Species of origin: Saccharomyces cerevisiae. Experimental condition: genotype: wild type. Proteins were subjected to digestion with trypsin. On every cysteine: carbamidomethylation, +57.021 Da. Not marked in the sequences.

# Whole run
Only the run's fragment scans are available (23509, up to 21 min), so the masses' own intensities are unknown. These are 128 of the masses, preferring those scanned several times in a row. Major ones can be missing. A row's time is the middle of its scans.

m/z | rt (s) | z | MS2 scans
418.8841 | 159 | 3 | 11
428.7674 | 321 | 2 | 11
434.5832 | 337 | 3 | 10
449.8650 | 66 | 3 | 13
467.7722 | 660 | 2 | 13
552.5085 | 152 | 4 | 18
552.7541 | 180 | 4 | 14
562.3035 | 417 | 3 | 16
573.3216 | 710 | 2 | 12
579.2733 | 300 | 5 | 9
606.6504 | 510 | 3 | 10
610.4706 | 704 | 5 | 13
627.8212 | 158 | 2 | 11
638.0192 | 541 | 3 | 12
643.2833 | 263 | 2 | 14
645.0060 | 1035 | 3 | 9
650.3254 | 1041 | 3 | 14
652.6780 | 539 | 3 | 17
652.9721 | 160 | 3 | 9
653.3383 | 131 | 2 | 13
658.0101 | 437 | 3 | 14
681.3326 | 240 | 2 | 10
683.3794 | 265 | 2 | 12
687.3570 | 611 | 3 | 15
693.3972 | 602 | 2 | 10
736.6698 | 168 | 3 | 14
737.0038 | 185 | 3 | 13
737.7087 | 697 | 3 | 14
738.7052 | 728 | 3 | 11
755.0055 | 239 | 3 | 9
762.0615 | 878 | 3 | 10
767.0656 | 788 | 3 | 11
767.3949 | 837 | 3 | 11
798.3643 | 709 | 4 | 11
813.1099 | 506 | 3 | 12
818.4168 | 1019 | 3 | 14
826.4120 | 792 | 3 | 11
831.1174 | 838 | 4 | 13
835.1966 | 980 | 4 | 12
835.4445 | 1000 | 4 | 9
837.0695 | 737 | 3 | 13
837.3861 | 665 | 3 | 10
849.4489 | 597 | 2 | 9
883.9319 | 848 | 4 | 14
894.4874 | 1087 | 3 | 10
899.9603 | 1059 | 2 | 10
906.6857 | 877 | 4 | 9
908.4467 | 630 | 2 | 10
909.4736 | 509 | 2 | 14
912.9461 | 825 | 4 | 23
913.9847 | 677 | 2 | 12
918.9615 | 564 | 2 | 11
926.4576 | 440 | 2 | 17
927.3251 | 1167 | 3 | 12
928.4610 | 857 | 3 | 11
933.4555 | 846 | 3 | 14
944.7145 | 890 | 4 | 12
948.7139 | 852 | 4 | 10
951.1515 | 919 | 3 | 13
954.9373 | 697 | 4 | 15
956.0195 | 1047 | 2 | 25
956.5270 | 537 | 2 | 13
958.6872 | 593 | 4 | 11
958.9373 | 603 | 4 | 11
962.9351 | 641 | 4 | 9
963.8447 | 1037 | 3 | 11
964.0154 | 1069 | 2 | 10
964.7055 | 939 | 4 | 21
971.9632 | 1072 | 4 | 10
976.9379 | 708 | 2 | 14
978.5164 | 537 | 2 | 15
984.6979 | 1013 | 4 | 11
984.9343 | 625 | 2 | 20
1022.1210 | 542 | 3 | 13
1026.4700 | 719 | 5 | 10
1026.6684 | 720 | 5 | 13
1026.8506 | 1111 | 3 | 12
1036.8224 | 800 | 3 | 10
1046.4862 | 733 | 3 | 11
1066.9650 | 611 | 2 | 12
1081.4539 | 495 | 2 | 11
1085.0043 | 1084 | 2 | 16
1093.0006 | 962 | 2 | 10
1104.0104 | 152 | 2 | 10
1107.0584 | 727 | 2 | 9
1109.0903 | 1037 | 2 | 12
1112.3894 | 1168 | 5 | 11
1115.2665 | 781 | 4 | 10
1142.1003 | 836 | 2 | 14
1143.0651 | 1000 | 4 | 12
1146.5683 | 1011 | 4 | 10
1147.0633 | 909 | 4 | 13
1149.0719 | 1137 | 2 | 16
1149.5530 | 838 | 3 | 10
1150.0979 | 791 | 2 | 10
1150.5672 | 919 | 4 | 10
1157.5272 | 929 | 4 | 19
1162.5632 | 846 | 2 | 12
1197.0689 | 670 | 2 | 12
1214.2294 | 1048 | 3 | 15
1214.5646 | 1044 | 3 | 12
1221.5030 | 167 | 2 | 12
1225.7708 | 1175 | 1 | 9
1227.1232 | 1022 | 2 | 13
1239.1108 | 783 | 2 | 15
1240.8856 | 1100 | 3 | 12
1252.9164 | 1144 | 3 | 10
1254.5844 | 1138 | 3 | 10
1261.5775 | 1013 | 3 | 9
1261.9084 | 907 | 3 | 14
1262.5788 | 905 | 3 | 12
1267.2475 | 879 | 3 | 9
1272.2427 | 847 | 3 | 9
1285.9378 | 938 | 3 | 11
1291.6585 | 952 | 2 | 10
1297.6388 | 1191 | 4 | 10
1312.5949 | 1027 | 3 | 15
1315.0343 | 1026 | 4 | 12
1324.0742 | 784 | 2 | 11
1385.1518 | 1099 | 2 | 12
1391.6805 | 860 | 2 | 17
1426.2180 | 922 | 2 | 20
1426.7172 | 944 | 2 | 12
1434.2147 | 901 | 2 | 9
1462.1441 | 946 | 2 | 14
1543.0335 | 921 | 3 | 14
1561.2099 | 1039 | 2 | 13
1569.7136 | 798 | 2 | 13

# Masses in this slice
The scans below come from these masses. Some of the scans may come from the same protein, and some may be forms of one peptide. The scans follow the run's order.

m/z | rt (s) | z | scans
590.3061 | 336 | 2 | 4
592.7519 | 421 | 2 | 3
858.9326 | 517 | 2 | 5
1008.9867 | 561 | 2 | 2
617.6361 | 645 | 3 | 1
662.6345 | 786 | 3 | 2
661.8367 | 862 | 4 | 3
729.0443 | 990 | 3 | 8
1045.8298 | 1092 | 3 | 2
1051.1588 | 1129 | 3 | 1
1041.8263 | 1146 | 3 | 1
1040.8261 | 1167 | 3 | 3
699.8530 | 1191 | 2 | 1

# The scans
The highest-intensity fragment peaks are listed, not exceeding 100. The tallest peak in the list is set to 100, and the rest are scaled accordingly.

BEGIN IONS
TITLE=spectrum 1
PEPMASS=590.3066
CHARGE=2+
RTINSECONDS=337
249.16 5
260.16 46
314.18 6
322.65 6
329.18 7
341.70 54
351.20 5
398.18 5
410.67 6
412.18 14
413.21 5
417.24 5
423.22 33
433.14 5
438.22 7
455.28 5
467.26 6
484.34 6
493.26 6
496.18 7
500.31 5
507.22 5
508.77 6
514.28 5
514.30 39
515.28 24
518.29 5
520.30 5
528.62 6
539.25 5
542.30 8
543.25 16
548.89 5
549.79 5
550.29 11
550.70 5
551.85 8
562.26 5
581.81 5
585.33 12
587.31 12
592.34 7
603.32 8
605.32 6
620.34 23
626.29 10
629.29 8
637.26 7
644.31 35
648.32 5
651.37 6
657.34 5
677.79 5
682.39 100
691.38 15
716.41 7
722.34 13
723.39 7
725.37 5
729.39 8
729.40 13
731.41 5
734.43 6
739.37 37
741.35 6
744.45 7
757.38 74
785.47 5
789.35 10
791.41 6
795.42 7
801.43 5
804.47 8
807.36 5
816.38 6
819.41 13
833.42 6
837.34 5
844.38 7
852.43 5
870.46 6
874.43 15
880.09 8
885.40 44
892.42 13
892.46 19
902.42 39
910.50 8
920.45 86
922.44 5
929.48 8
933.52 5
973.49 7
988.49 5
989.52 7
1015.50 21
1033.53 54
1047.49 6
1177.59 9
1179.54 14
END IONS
Top candidate: DNAKNTLYLQ - 98%
Explained peaks: y2 at 260.16; int NAK at 314.18; b4-NH3 at 412.18; y3 at 423.22; y8-NH3++ at 467.26; b5 at 543.25; b6-H2O at 626.29; b6 at 644.31; a7 at 729.39; b7-H2O at 739.37; b7 at 757.38; a8 at 892.46; b8-H2O at 902.42; b8 at 920.45; y8-NH3 at 933.52; b9 at 1033.53

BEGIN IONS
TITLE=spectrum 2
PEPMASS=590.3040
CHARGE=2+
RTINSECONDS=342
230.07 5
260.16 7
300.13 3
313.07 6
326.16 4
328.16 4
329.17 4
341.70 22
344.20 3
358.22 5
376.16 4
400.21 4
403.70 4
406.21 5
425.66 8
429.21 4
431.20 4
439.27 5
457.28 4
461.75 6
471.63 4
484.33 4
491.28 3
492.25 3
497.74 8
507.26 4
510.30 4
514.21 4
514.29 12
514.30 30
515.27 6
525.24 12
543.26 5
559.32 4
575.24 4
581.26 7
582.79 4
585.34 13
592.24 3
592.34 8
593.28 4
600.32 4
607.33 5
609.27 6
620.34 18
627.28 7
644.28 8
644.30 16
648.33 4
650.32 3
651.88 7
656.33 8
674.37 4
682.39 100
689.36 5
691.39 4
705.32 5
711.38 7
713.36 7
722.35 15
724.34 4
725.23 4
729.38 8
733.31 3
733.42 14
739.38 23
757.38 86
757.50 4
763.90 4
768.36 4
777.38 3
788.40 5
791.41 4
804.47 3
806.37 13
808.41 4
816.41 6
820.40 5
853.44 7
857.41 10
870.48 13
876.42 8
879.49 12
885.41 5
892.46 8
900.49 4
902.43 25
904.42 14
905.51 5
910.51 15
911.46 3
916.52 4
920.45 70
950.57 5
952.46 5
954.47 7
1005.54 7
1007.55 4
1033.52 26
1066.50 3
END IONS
Same precursor as scan 1 and at about the same time. Shared peaks include that scan's b5, b6, b7, b8, b9 and y2.
Top candidate: DNAKNTLYLQ - 99%
Explained peaks: b2 at 230.07; y2 at 260.16; int KNT at 344.20; b4 at 429.21; int NTLY at 492.25; b5-H2O at 525.24; b5 at 543.26; y5-NH3 at 620.34; b6-NH3 at 627.28; b6 at 644.30; a7 at 729.38; b7-H2O at 739.38; b7 at 757.38; y7 at 879.49; b8-H2O at 902.43; b8 at 920.45; b9 at 1033.52

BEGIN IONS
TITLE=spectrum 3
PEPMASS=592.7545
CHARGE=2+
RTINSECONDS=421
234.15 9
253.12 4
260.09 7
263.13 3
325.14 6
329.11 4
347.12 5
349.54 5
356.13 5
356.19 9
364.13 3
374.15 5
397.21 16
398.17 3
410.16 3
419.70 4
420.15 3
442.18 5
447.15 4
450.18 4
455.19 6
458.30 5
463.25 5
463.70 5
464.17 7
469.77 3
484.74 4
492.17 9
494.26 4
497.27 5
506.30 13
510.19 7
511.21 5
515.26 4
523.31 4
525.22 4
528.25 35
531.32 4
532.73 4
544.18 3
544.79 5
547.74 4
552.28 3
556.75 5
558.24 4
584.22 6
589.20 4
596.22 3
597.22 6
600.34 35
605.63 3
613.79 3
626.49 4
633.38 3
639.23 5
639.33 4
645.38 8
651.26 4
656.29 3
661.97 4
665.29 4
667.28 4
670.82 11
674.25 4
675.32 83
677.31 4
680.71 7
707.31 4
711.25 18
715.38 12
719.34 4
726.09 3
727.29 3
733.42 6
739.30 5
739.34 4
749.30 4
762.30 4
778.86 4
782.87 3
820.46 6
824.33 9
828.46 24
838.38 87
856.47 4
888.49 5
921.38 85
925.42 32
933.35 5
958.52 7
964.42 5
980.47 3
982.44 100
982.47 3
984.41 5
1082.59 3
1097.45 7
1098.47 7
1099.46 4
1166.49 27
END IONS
Top candidate: SDGSYFMYSK - 99%
Explained peaks: y2 at 234.15; b3 at 260.09; b4-H2O at 329.11; b4 at 347.12; y3 at 397.21; int SYF at 398.17; y6++ at 419.70; int YFM at 442.18; int GSYF at 455.19; b5-H2O at 492.17; b5 at 510.19; y4 at 528.25; y5 at 675.32; y6 at 838.38; y7 at 925.42; b8-H2O at 933.35; y8-H2O at 964.42; y8 at 982.44; y9 at 1097.45

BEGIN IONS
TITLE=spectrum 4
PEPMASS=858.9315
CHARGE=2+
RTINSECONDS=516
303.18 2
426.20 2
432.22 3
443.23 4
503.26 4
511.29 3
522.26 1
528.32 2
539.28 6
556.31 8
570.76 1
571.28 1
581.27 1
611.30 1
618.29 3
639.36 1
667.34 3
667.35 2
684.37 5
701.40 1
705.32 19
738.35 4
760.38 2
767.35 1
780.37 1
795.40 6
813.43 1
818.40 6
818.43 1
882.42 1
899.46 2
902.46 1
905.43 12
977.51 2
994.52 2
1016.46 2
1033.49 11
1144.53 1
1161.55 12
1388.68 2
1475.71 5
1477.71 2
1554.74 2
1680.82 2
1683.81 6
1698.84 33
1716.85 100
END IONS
Top candidate: QISNLQQSISDAEQR - 99%
Explained peaks: y2 at 303.18; b4-NH3 at 426.20; y3 at 432.22; b4 at 443.23; y4 at 503.26; a5 at 528.32; b5-NH3 at 539.28; b5 at 556.31; y10++ at 581.27; y5 at 618.29; b6-NH3 at 667.34; b6 at 684.37; y6 at 705.32; y13++ at 738.35; b7-NH3 at 795.40; y7 at 818.40; b8-NH3 at 882.42; b8 at 899.46; y8 at 905.43; b9-H2O at 994.52; y9-NH3 at 1016.46; y9 at 1033.49; y10-NH3 at 1144.53; y10 at 1161.55; y12 at 1388.68; y13 at 1475.71; precursor at 1716.85

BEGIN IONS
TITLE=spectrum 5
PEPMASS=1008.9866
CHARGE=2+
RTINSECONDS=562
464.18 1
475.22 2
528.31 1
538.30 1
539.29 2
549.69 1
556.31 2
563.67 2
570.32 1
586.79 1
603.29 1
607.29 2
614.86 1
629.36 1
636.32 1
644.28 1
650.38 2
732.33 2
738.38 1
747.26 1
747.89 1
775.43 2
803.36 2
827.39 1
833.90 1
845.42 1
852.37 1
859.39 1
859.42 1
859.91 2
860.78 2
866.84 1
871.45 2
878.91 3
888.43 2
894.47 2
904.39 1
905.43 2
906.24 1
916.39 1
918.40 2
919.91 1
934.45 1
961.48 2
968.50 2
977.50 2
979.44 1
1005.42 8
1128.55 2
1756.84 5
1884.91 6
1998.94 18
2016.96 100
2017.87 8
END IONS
Relative to scan 4, this peptide measures about 300.11 Da heavier. Recurring here: that scan's b5. Shifted by that mass: that scan's y2 to 603.29 (y5 here), y3 to 732.33 (y6 here), y4 to 803.36 (y7 here), y5 to 918.40 (y8 here), y6 to 1005.42 (y9 here).
Top candidate: QISNLQQSISDAEQRGEN - 90%
Explained peaks: y4 at 475.22; a5 at 528.31; b5-H2O at 538.30; b5-NH3 at 539.29; b5 at 556.31; y5 at 603.29; y6 at 732.33; y7 at 803.36; y16++ at 888.43; y8 at 918.40; b17-NH3++ at 934.45; y9 at 1005.42; b17 at 1884.91; precursor at 2016.96

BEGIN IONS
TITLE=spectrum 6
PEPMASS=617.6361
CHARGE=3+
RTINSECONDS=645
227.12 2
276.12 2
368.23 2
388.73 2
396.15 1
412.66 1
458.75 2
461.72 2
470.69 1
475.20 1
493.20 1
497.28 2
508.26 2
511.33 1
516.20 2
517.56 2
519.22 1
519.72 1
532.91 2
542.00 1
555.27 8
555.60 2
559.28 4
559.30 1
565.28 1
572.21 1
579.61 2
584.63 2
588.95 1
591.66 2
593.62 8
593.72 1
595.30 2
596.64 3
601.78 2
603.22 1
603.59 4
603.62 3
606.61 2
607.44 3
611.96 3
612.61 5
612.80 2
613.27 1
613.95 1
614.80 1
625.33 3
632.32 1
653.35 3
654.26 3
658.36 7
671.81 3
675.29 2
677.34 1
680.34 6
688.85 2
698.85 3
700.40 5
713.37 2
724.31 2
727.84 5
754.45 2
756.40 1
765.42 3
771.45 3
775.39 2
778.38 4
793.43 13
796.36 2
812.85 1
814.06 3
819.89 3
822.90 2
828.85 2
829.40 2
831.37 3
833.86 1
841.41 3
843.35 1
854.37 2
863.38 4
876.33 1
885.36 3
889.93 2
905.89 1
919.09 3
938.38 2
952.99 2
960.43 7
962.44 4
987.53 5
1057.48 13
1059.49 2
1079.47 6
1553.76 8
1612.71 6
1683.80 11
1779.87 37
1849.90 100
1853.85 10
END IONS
Top candidate: APQVYVLPPPAEEMT[Phospho]K isolated at M+1 - 60%
Explained peaks: b5 at 559.28; precursor-H3PO4+++ at 584.63; y15+++ at 593.62; b6 at 658.36; y12++ at 727.84; b7 at 771.45; y14++ at 841.41; y7 at 885.36; y15++ at 889.93; y9 at 1079.47; y13 at 1553.76; precursor at 1849.90

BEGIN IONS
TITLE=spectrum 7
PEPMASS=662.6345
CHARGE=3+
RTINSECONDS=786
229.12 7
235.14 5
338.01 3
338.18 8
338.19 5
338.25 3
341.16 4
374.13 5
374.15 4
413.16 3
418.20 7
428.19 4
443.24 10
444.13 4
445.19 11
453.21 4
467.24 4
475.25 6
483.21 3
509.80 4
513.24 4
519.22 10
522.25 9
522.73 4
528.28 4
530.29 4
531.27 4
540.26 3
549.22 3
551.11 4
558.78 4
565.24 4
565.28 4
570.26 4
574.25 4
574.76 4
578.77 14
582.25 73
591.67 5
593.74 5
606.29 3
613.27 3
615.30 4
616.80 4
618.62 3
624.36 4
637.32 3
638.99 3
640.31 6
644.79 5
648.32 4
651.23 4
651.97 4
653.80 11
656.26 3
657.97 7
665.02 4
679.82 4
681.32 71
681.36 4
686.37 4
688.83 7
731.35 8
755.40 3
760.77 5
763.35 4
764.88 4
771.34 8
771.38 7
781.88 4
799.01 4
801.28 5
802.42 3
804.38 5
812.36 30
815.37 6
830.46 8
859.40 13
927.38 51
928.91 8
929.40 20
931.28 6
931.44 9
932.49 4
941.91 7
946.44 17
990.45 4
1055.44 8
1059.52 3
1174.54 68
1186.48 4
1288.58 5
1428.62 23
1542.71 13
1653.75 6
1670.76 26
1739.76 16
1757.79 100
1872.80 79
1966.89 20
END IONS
Top candidate: LDSELKNMQDMVEDYR - 99%
Explained peaks: b2 at 229.12; y2 at 338.18; y5++ at 341.16; int NMQ at 374.15; b4 at 445.19; y3 at 453.21; y8-H2O++ at 519.22; b5-H2O at 540.26; b10-H2O++ at 578.77; y4 at 582.25; y9++ at 593.74; b11-NH3++ at 644.79; y5 at 681.32; b6 at 686.37; y6 at 812.36; y7 at 927.38; b8 at 931.44; y8 at 1055.44; b9 at 1059.52; b10 at 1174.54; y9 at 1186.48; y11 at 1428.62; y13-NH3 at 1653.75; y13 at 1670.76; y14-H2O at 1739.76; y14 at 1757.79; y15 at 1872.80

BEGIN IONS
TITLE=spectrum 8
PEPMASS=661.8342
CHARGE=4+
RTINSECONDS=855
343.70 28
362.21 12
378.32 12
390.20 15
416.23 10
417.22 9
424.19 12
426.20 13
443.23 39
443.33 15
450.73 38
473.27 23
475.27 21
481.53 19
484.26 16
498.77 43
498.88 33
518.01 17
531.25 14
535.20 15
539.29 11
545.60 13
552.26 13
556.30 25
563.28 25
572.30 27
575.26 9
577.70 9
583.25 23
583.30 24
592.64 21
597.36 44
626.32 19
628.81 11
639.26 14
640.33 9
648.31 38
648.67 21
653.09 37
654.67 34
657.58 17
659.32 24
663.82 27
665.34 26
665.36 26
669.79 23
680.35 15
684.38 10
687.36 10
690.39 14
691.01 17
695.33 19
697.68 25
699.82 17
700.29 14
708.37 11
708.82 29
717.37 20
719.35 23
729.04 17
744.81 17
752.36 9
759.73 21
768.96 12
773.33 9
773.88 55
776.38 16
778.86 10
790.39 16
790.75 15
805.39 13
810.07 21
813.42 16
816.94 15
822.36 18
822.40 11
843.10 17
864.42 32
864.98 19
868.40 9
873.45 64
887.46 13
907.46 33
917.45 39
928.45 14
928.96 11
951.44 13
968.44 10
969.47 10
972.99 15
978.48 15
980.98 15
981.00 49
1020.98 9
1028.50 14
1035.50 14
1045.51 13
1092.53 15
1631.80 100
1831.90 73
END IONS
Top candidate: no reliable match

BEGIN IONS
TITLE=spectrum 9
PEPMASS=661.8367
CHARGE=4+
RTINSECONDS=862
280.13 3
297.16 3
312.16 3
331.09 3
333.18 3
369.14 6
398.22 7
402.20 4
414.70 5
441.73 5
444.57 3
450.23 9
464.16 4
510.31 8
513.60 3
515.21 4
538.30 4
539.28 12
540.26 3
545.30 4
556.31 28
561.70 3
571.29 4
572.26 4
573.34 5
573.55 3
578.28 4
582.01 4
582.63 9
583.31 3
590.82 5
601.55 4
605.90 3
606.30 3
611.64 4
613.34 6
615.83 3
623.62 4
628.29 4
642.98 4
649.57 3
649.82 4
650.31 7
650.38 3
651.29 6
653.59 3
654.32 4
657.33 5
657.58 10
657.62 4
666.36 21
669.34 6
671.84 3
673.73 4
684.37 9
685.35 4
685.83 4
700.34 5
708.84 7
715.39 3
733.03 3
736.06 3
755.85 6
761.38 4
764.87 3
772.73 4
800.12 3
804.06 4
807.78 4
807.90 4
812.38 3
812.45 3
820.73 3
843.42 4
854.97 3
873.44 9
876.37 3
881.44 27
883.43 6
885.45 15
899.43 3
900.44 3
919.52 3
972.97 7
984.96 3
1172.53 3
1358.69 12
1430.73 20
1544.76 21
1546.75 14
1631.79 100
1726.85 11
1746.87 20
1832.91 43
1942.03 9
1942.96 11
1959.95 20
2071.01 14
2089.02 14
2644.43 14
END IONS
Top candidate: QISNLQQSISDAEQRGEN[Deamidated]ALKDAK - 40% / QISNLQQSISDAEQRGENALKDAK isolated at M+1 - 20% / QISNLQQSISDAEQ[Deamidated]RGENALKDAK - 15% / QISNLQQ[Deamidated]SISDAEQRGENALKDAK - 5%
Explained peaks (first sequence): y8+++ at 297.16; b3-NH3 at 312.16; y3 at 333.18; b5-H2O at 538.30; b5-NH3 at 539.28; b5 at 556.31; y16+++ at 582.63; y22++++ at 601.55; y17+++ at 611.64; y11++ at 615.83; y18+++ at 654.32; precursor-H2O++++ at 657.33; precursor-NH3++++ at 657.58; b6-H2O at 666.36; y12-NH3++ at 671.84; b6 at 684.37; y14-NH3++ at 764.87; y21+++ at 772.73; y15-H2O++ at 807.90; y16++ at 873.44; b8-H2O at 881.44; y13 at 1430.73; y17 at 1832.91; y18-H2O at 1942.96; y19-H2O at 2071.01; y19 at 2089.02

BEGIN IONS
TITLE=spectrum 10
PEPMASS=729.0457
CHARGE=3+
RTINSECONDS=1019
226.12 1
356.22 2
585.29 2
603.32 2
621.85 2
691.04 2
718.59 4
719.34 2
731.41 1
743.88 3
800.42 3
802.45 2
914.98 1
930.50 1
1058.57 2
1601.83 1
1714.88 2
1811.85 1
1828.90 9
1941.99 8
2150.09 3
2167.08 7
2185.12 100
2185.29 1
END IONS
Top candidate: NKLNDLEDALQQAKEDLAR isolated at M+1 - 80%
Explained peaks: b2-NH3 at 226.12; b5 at 585.29; y5 at 603.32; y11++ at 621.85; y6 at 731.41; y13++ at 743.88; y14++ at 800.42; y7 at 802.45; y8 at 930.50; y9 at 1058.57; y15 at 1714.88; y16 at 1828.90; y17 at 1941.99

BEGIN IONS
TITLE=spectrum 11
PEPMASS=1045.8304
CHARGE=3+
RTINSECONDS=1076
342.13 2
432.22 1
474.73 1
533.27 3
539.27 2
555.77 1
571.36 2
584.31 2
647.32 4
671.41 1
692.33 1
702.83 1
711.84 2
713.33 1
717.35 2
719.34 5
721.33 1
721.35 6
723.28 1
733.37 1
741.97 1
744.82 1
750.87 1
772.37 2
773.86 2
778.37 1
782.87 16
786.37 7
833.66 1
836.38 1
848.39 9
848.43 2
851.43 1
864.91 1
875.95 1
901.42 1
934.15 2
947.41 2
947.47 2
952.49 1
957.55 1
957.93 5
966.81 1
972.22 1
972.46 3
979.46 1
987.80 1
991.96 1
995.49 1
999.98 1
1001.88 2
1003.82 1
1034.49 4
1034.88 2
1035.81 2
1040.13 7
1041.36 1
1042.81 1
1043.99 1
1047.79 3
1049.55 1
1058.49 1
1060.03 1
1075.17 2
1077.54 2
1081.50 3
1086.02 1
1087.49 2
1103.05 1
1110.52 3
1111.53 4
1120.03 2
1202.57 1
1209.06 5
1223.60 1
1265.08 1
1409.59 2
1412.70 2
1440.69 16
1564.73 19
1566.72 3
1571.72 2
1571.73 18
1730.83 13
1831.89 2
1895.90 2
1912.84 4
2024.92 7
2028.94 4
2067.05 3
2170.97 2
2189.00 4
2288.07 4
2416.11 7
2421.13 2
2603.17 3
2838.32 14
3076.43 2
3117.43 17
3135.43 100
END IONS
Top candidate: KQVTLTCM[Oxidation]VTDFMPEDIYVEWTNNGK - 90%
Explained peaks: y4 at 432.22; y5 at 533.27; b9++ at 539.27; y9++ at 555.77; b11++ at 647.32; b6 at 671.41; b12-H2O++ at 711.84; int PEDIYV at 717.35; y6 at 719.34; y13-H2O++ at 773.86; y13++ at 782.87; b13++ at 786.37; y7 at 848.39; y8 at 947.47; precursor-NH3+++ at 1040.13; a9 at 1049.55; b9 at 1077.54; b18-H2O++ at 1086.02; y9 at 1110.52; y9 isotope at 1111.53; b20++ at 1209.06; y10 at 1223.60; a12 at 1412.70; b12 at 1440.69; y13 at 1564.73; b13 at 1571.73; b16 at 1912.84; b18-H2O at 2170.97; b18 at 2189.00; b19 at 2288.07; b21 at 2603.17; precursor at 3135.43

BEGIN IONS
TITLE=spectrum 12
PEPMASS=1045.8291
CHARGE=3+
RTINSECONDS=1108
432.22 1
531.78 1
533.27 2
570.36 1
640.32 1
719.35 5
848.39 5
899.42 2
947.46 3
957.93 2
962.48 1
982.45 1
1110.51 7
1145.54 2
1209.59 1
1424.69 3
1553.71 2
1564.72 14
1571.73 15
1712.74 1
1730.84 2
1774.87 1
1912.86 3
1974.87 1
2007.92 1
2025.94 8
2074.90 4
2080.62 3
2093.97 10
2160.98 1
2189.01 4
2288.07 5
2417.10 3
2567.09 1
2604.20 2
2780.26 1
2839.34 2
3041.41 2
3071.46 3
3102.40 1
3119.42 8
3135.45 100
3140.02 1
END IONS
The same precursor as scan 11. A modification may sit on another residue here, which would move the fragments between the two sites. Recurring here: that scan's b19, y4, y5, y6, y7, y8, y9 and y13.
Top candidate: KQVTLTCMVTDFM[Oxidation]PEDIYVEWTNNGK - 99%
Explained peaks: y4 at 432.22; y5 at 533.27; b5 at 570.36; y6 at 719.35; y7 at 848.39; b15++ at 899.42; y8 at 947.46; b8 at 962.48; y9 at 1110.51; b12 at 1424.69; b13-H2O at 1553.71; y13 at 1564.72; b13 at 1571.73; b16 at 1912.86; b17-H2O at 2007.92; b17 at 2025.94; y17 at 2074.90; b18 at 2189.01; b19 at 2288.07; b20 at 2417.10; y23 at 2780.26; precursor at 3135.45

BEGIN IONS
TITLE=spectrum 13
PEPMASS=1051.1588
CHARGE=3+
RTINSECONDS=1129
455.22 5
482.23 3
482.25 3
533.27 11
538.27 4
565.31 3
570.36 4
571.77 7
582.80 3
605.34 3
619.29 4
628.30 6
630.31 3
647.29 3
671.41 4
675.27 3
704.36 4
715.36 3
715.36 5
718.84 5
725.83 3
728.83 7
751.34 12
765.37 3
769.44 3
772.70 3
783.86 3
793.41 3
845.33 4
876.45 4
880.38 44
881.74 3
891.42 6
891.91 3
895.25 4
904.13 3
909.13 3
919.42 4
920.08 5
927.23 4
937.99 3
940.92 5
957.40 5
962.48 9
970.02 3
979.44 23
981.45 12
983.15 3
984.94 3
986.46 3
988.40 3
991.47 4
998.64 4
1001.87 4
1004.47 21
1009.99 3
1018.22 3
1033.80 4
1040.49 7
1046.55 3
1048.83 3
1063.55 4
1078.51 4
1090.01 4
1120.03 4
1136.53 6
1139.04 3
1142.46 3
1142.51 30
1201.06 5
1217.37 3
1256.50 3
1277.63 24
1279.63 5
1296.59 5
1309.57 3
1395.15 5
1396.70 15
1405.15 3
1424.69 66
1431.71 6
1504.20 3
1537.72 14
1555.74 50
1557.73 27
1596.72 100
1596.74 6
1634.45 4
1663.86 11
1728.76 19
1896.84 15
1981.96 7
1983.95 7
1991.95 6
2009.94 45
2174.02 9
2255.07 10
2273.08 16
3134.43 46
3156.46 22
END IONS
Against scan 12, this peptide measures about 15.99 Da heavier. Recurring here: that scan's b5, b8, b12 and y5.
Top candidate: KQVTLTCMVTDFMPEDIYVEW[Dioxidation]TNNGK - 75%
Explained peaks: int PEDI at 455.22; y5 at 533.27; b5 at 570.36; y9++ at 571.77; y10++ at 628.30; b11-H2O++ at 630.31; b6 at 671.41; y6 at 751.34; y7 at 880.38; b15++ at 891.42; b8 at 962.48; y8 at 979.44; b19++ at 1136.53; y9 at 1142.51; b20++ at 1201.06; b11 at 1277.63; a12 at 1396.70; b12 at 1424.69; b13-H2O at 1537.72; b13 at 1555.74; y13 at 1596.72; b16 at 1896.84; b17-H2O at 1991.95; b17 at 2009.94; b19-NH3 at 2255.07

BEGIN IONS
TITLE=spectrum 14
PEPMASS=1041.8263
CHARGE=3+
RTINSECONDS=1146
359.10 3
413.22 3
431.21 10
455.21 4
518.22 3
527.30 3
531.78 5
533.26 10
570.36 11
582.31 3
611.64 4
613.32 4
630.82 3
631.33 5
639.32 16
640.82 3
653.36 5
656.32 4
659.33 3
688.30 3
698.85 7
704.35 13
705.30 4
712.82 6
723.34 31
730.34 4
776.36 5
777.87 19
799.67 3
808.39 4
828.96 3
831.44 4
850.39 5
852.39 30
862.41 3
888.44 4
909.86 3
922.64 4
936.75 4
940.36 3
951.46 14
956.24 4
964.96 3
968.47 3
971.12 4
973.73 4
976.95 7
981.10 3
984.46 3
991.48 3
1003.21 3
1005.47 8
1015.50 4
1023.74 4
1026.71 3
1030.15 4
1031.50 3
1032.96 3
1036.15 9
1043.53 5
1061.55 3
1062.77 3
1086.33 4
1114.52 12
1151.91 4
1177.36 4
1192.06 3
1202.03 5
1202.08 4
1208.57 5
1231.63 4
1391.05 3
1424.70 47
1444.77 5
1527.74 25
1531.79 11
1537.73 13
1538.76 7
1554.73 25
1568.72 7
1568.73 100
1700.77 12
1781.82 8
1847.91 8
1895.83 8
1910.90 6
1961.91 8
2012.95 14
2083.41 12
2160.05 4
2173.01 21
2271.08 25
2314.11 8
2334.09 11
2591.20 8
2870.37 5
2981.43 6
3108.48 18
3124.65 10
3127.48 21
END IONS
Top candidate: KQVTLTCMVTDFMPEDIYVEW[Trp->Kynurenin]TNNGK - 35%
Explained peaks: y5 at 533.26; b5 at 570.36; b11++ at 639.32; b12-NH3++ at 704.35; y6 at 723.34; y13-NH3++ at 776.36; b7 at 831.44; y14++ at 850.39; y7 at 852.39; y8 at 951.46; b17++ at 1005.47; precursor-NH3+++ at 1036.15; b9-H2O at 1043.53; b9 at 1061.55; y9 at 1114.52; b20-H2O++ at 1192.06; b12 at 1424.70; b13-H2O at 1537.73; y13 at 1568.72; b15 at 1781.82; b18 at 2173.01; b21 at 2591.20

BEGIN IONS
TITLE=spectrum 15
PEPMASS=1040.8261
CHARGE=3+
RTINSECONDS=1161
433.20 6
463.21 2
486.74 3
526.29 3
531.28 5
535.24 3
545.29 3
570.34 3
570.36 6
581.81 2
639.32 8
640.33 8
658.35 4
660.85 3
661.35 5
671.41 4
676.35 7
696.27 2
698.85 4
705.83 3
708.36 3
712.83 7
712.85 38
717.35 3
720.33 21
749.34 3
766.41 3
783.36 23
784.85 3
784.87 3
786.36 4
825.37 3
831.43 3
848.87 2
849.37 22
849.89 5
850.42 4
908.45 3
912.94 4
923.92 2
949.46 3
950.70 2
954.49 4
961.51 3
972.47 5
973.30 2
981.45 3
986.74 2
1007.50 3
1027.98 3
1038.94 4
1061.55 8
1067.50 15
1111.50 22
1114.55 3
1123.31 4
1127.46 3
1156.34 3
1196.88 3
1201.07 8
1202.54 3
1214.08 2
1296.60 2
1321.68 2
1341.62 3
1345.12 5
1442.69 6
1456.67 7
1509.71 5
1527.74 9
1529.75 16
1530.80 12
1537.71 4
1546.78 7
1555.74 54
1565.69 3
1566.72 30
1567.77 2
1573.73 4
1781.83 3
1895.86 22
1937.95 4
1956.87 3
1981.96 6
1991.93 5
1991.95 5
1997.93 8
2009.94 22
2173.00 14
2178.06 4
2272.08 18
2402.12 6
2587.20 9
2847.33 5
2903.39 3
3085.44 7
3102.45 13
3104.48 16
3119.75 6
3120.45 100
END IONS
Top candidate: no reliable match

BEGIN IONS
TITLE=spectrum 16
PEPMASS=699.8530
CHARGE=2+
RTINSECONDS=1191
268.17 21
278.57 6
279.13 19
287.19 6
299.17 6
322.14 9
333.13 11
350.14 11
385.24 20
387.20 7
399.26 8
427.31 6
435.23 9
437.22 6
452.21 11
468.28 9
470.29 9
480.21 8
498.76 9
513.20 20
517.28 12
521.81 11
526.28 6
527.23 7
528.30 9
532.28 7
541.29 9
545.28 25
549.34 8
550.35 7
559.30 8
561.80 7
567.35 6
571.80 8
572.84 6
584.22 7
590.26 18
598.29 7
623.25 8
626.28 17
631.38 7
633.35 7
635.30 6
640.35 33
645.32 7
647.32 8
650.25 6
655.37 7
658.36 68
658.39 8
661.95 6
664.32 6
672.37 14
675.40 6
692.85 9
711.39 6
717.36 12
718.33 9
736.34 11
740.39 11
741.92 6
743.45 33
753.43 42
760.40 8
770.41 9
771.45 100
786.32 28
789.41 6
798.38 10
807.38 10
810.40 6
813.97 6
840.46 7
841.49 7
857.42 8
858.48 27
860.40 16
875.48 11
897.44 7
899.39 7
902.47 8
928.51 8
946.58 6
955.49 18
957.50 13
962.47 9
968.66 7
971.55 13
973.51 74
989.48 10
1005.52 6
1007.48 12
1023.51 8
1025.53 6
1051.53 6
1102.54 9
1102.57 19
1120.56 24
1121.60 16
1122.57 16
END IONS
Top candidate: ATLVCLISDFYP - 99%
Explained peaks: b3-H2O at 268.17; y2 at 279.13; b4 at 385.24; int SDFY at 513.20; b5 at 545.28; b6-H2O at 640.35; b6 at 658.36; a7 at 743.45; b7-H2O at 753.43; b7 at 771.45; b8-H2O at 840.46; b8 at 858.48; b9-H2O at 955.49; b9 at 973.51; b10-H2O at 1102.57; b10 at 1120.56

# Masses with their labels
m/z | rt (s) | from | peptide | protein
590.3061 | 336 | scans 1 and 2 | DNAKNTLYLQ | -
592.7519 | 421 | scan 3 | SDGSYFMYSK | -
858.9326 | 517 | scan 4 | QISNLQQSISDAEQR | KRT1 of Homo sapiens (or a close relative), a contaminant
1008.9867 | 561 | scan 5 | QISNLQQSISDAEQRGEN | KRT1 of Homo sapiens (or a close relative), a contaminant
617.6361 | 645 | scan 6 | APQVYVLPPPAEEMT[Phospho]K isolated at M+1 (uncertain) | -
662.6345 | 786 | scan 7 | LDSELKNMQDMVEDYR | KRT1 of Homo sapiens (or a close relative), a contaminant
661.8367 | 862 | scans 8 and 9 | QISNLQQSISDAEQRGEN[Deamidated]ALKDAK (modification uncertain) | KRT1 of Homo sapiens (or a close relative), a contaminant
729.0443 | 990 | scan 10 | NKLNDLEDALQQAKEDLAR isolated at M+1 (uncertain) | KRT1 of Homo sapiens (or a close relative), a contaminant, if the peptide is right
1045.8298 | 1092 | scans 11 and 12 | KQVTLTCMVTDFM[Oxidation]PEDIYVEWTNNGK | -
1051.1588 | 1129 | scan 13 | KQVTLTCMVTDFMPEDIYVEW[Dioxidation]TNNGK (uncertain) | -
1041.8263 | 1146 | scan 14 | KQVTLTCMVTDFMPEDIYVEW[Trp->Kynurenin]TNNGK (only a guess) | -
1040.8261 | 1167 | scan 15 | unknown | -
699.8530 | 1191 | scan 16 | ATLVCLISDFYP | -

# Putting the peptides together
- Scans 4, 5, 7 and 9: 4 peptides of Keratin, type II cytoskeletal 1 (KRT1, P04264, Homo sapiens), a common contaminant. These scans cover residues 252-267 and 418-441 of its 644 residues. Scan 10 may belong here too.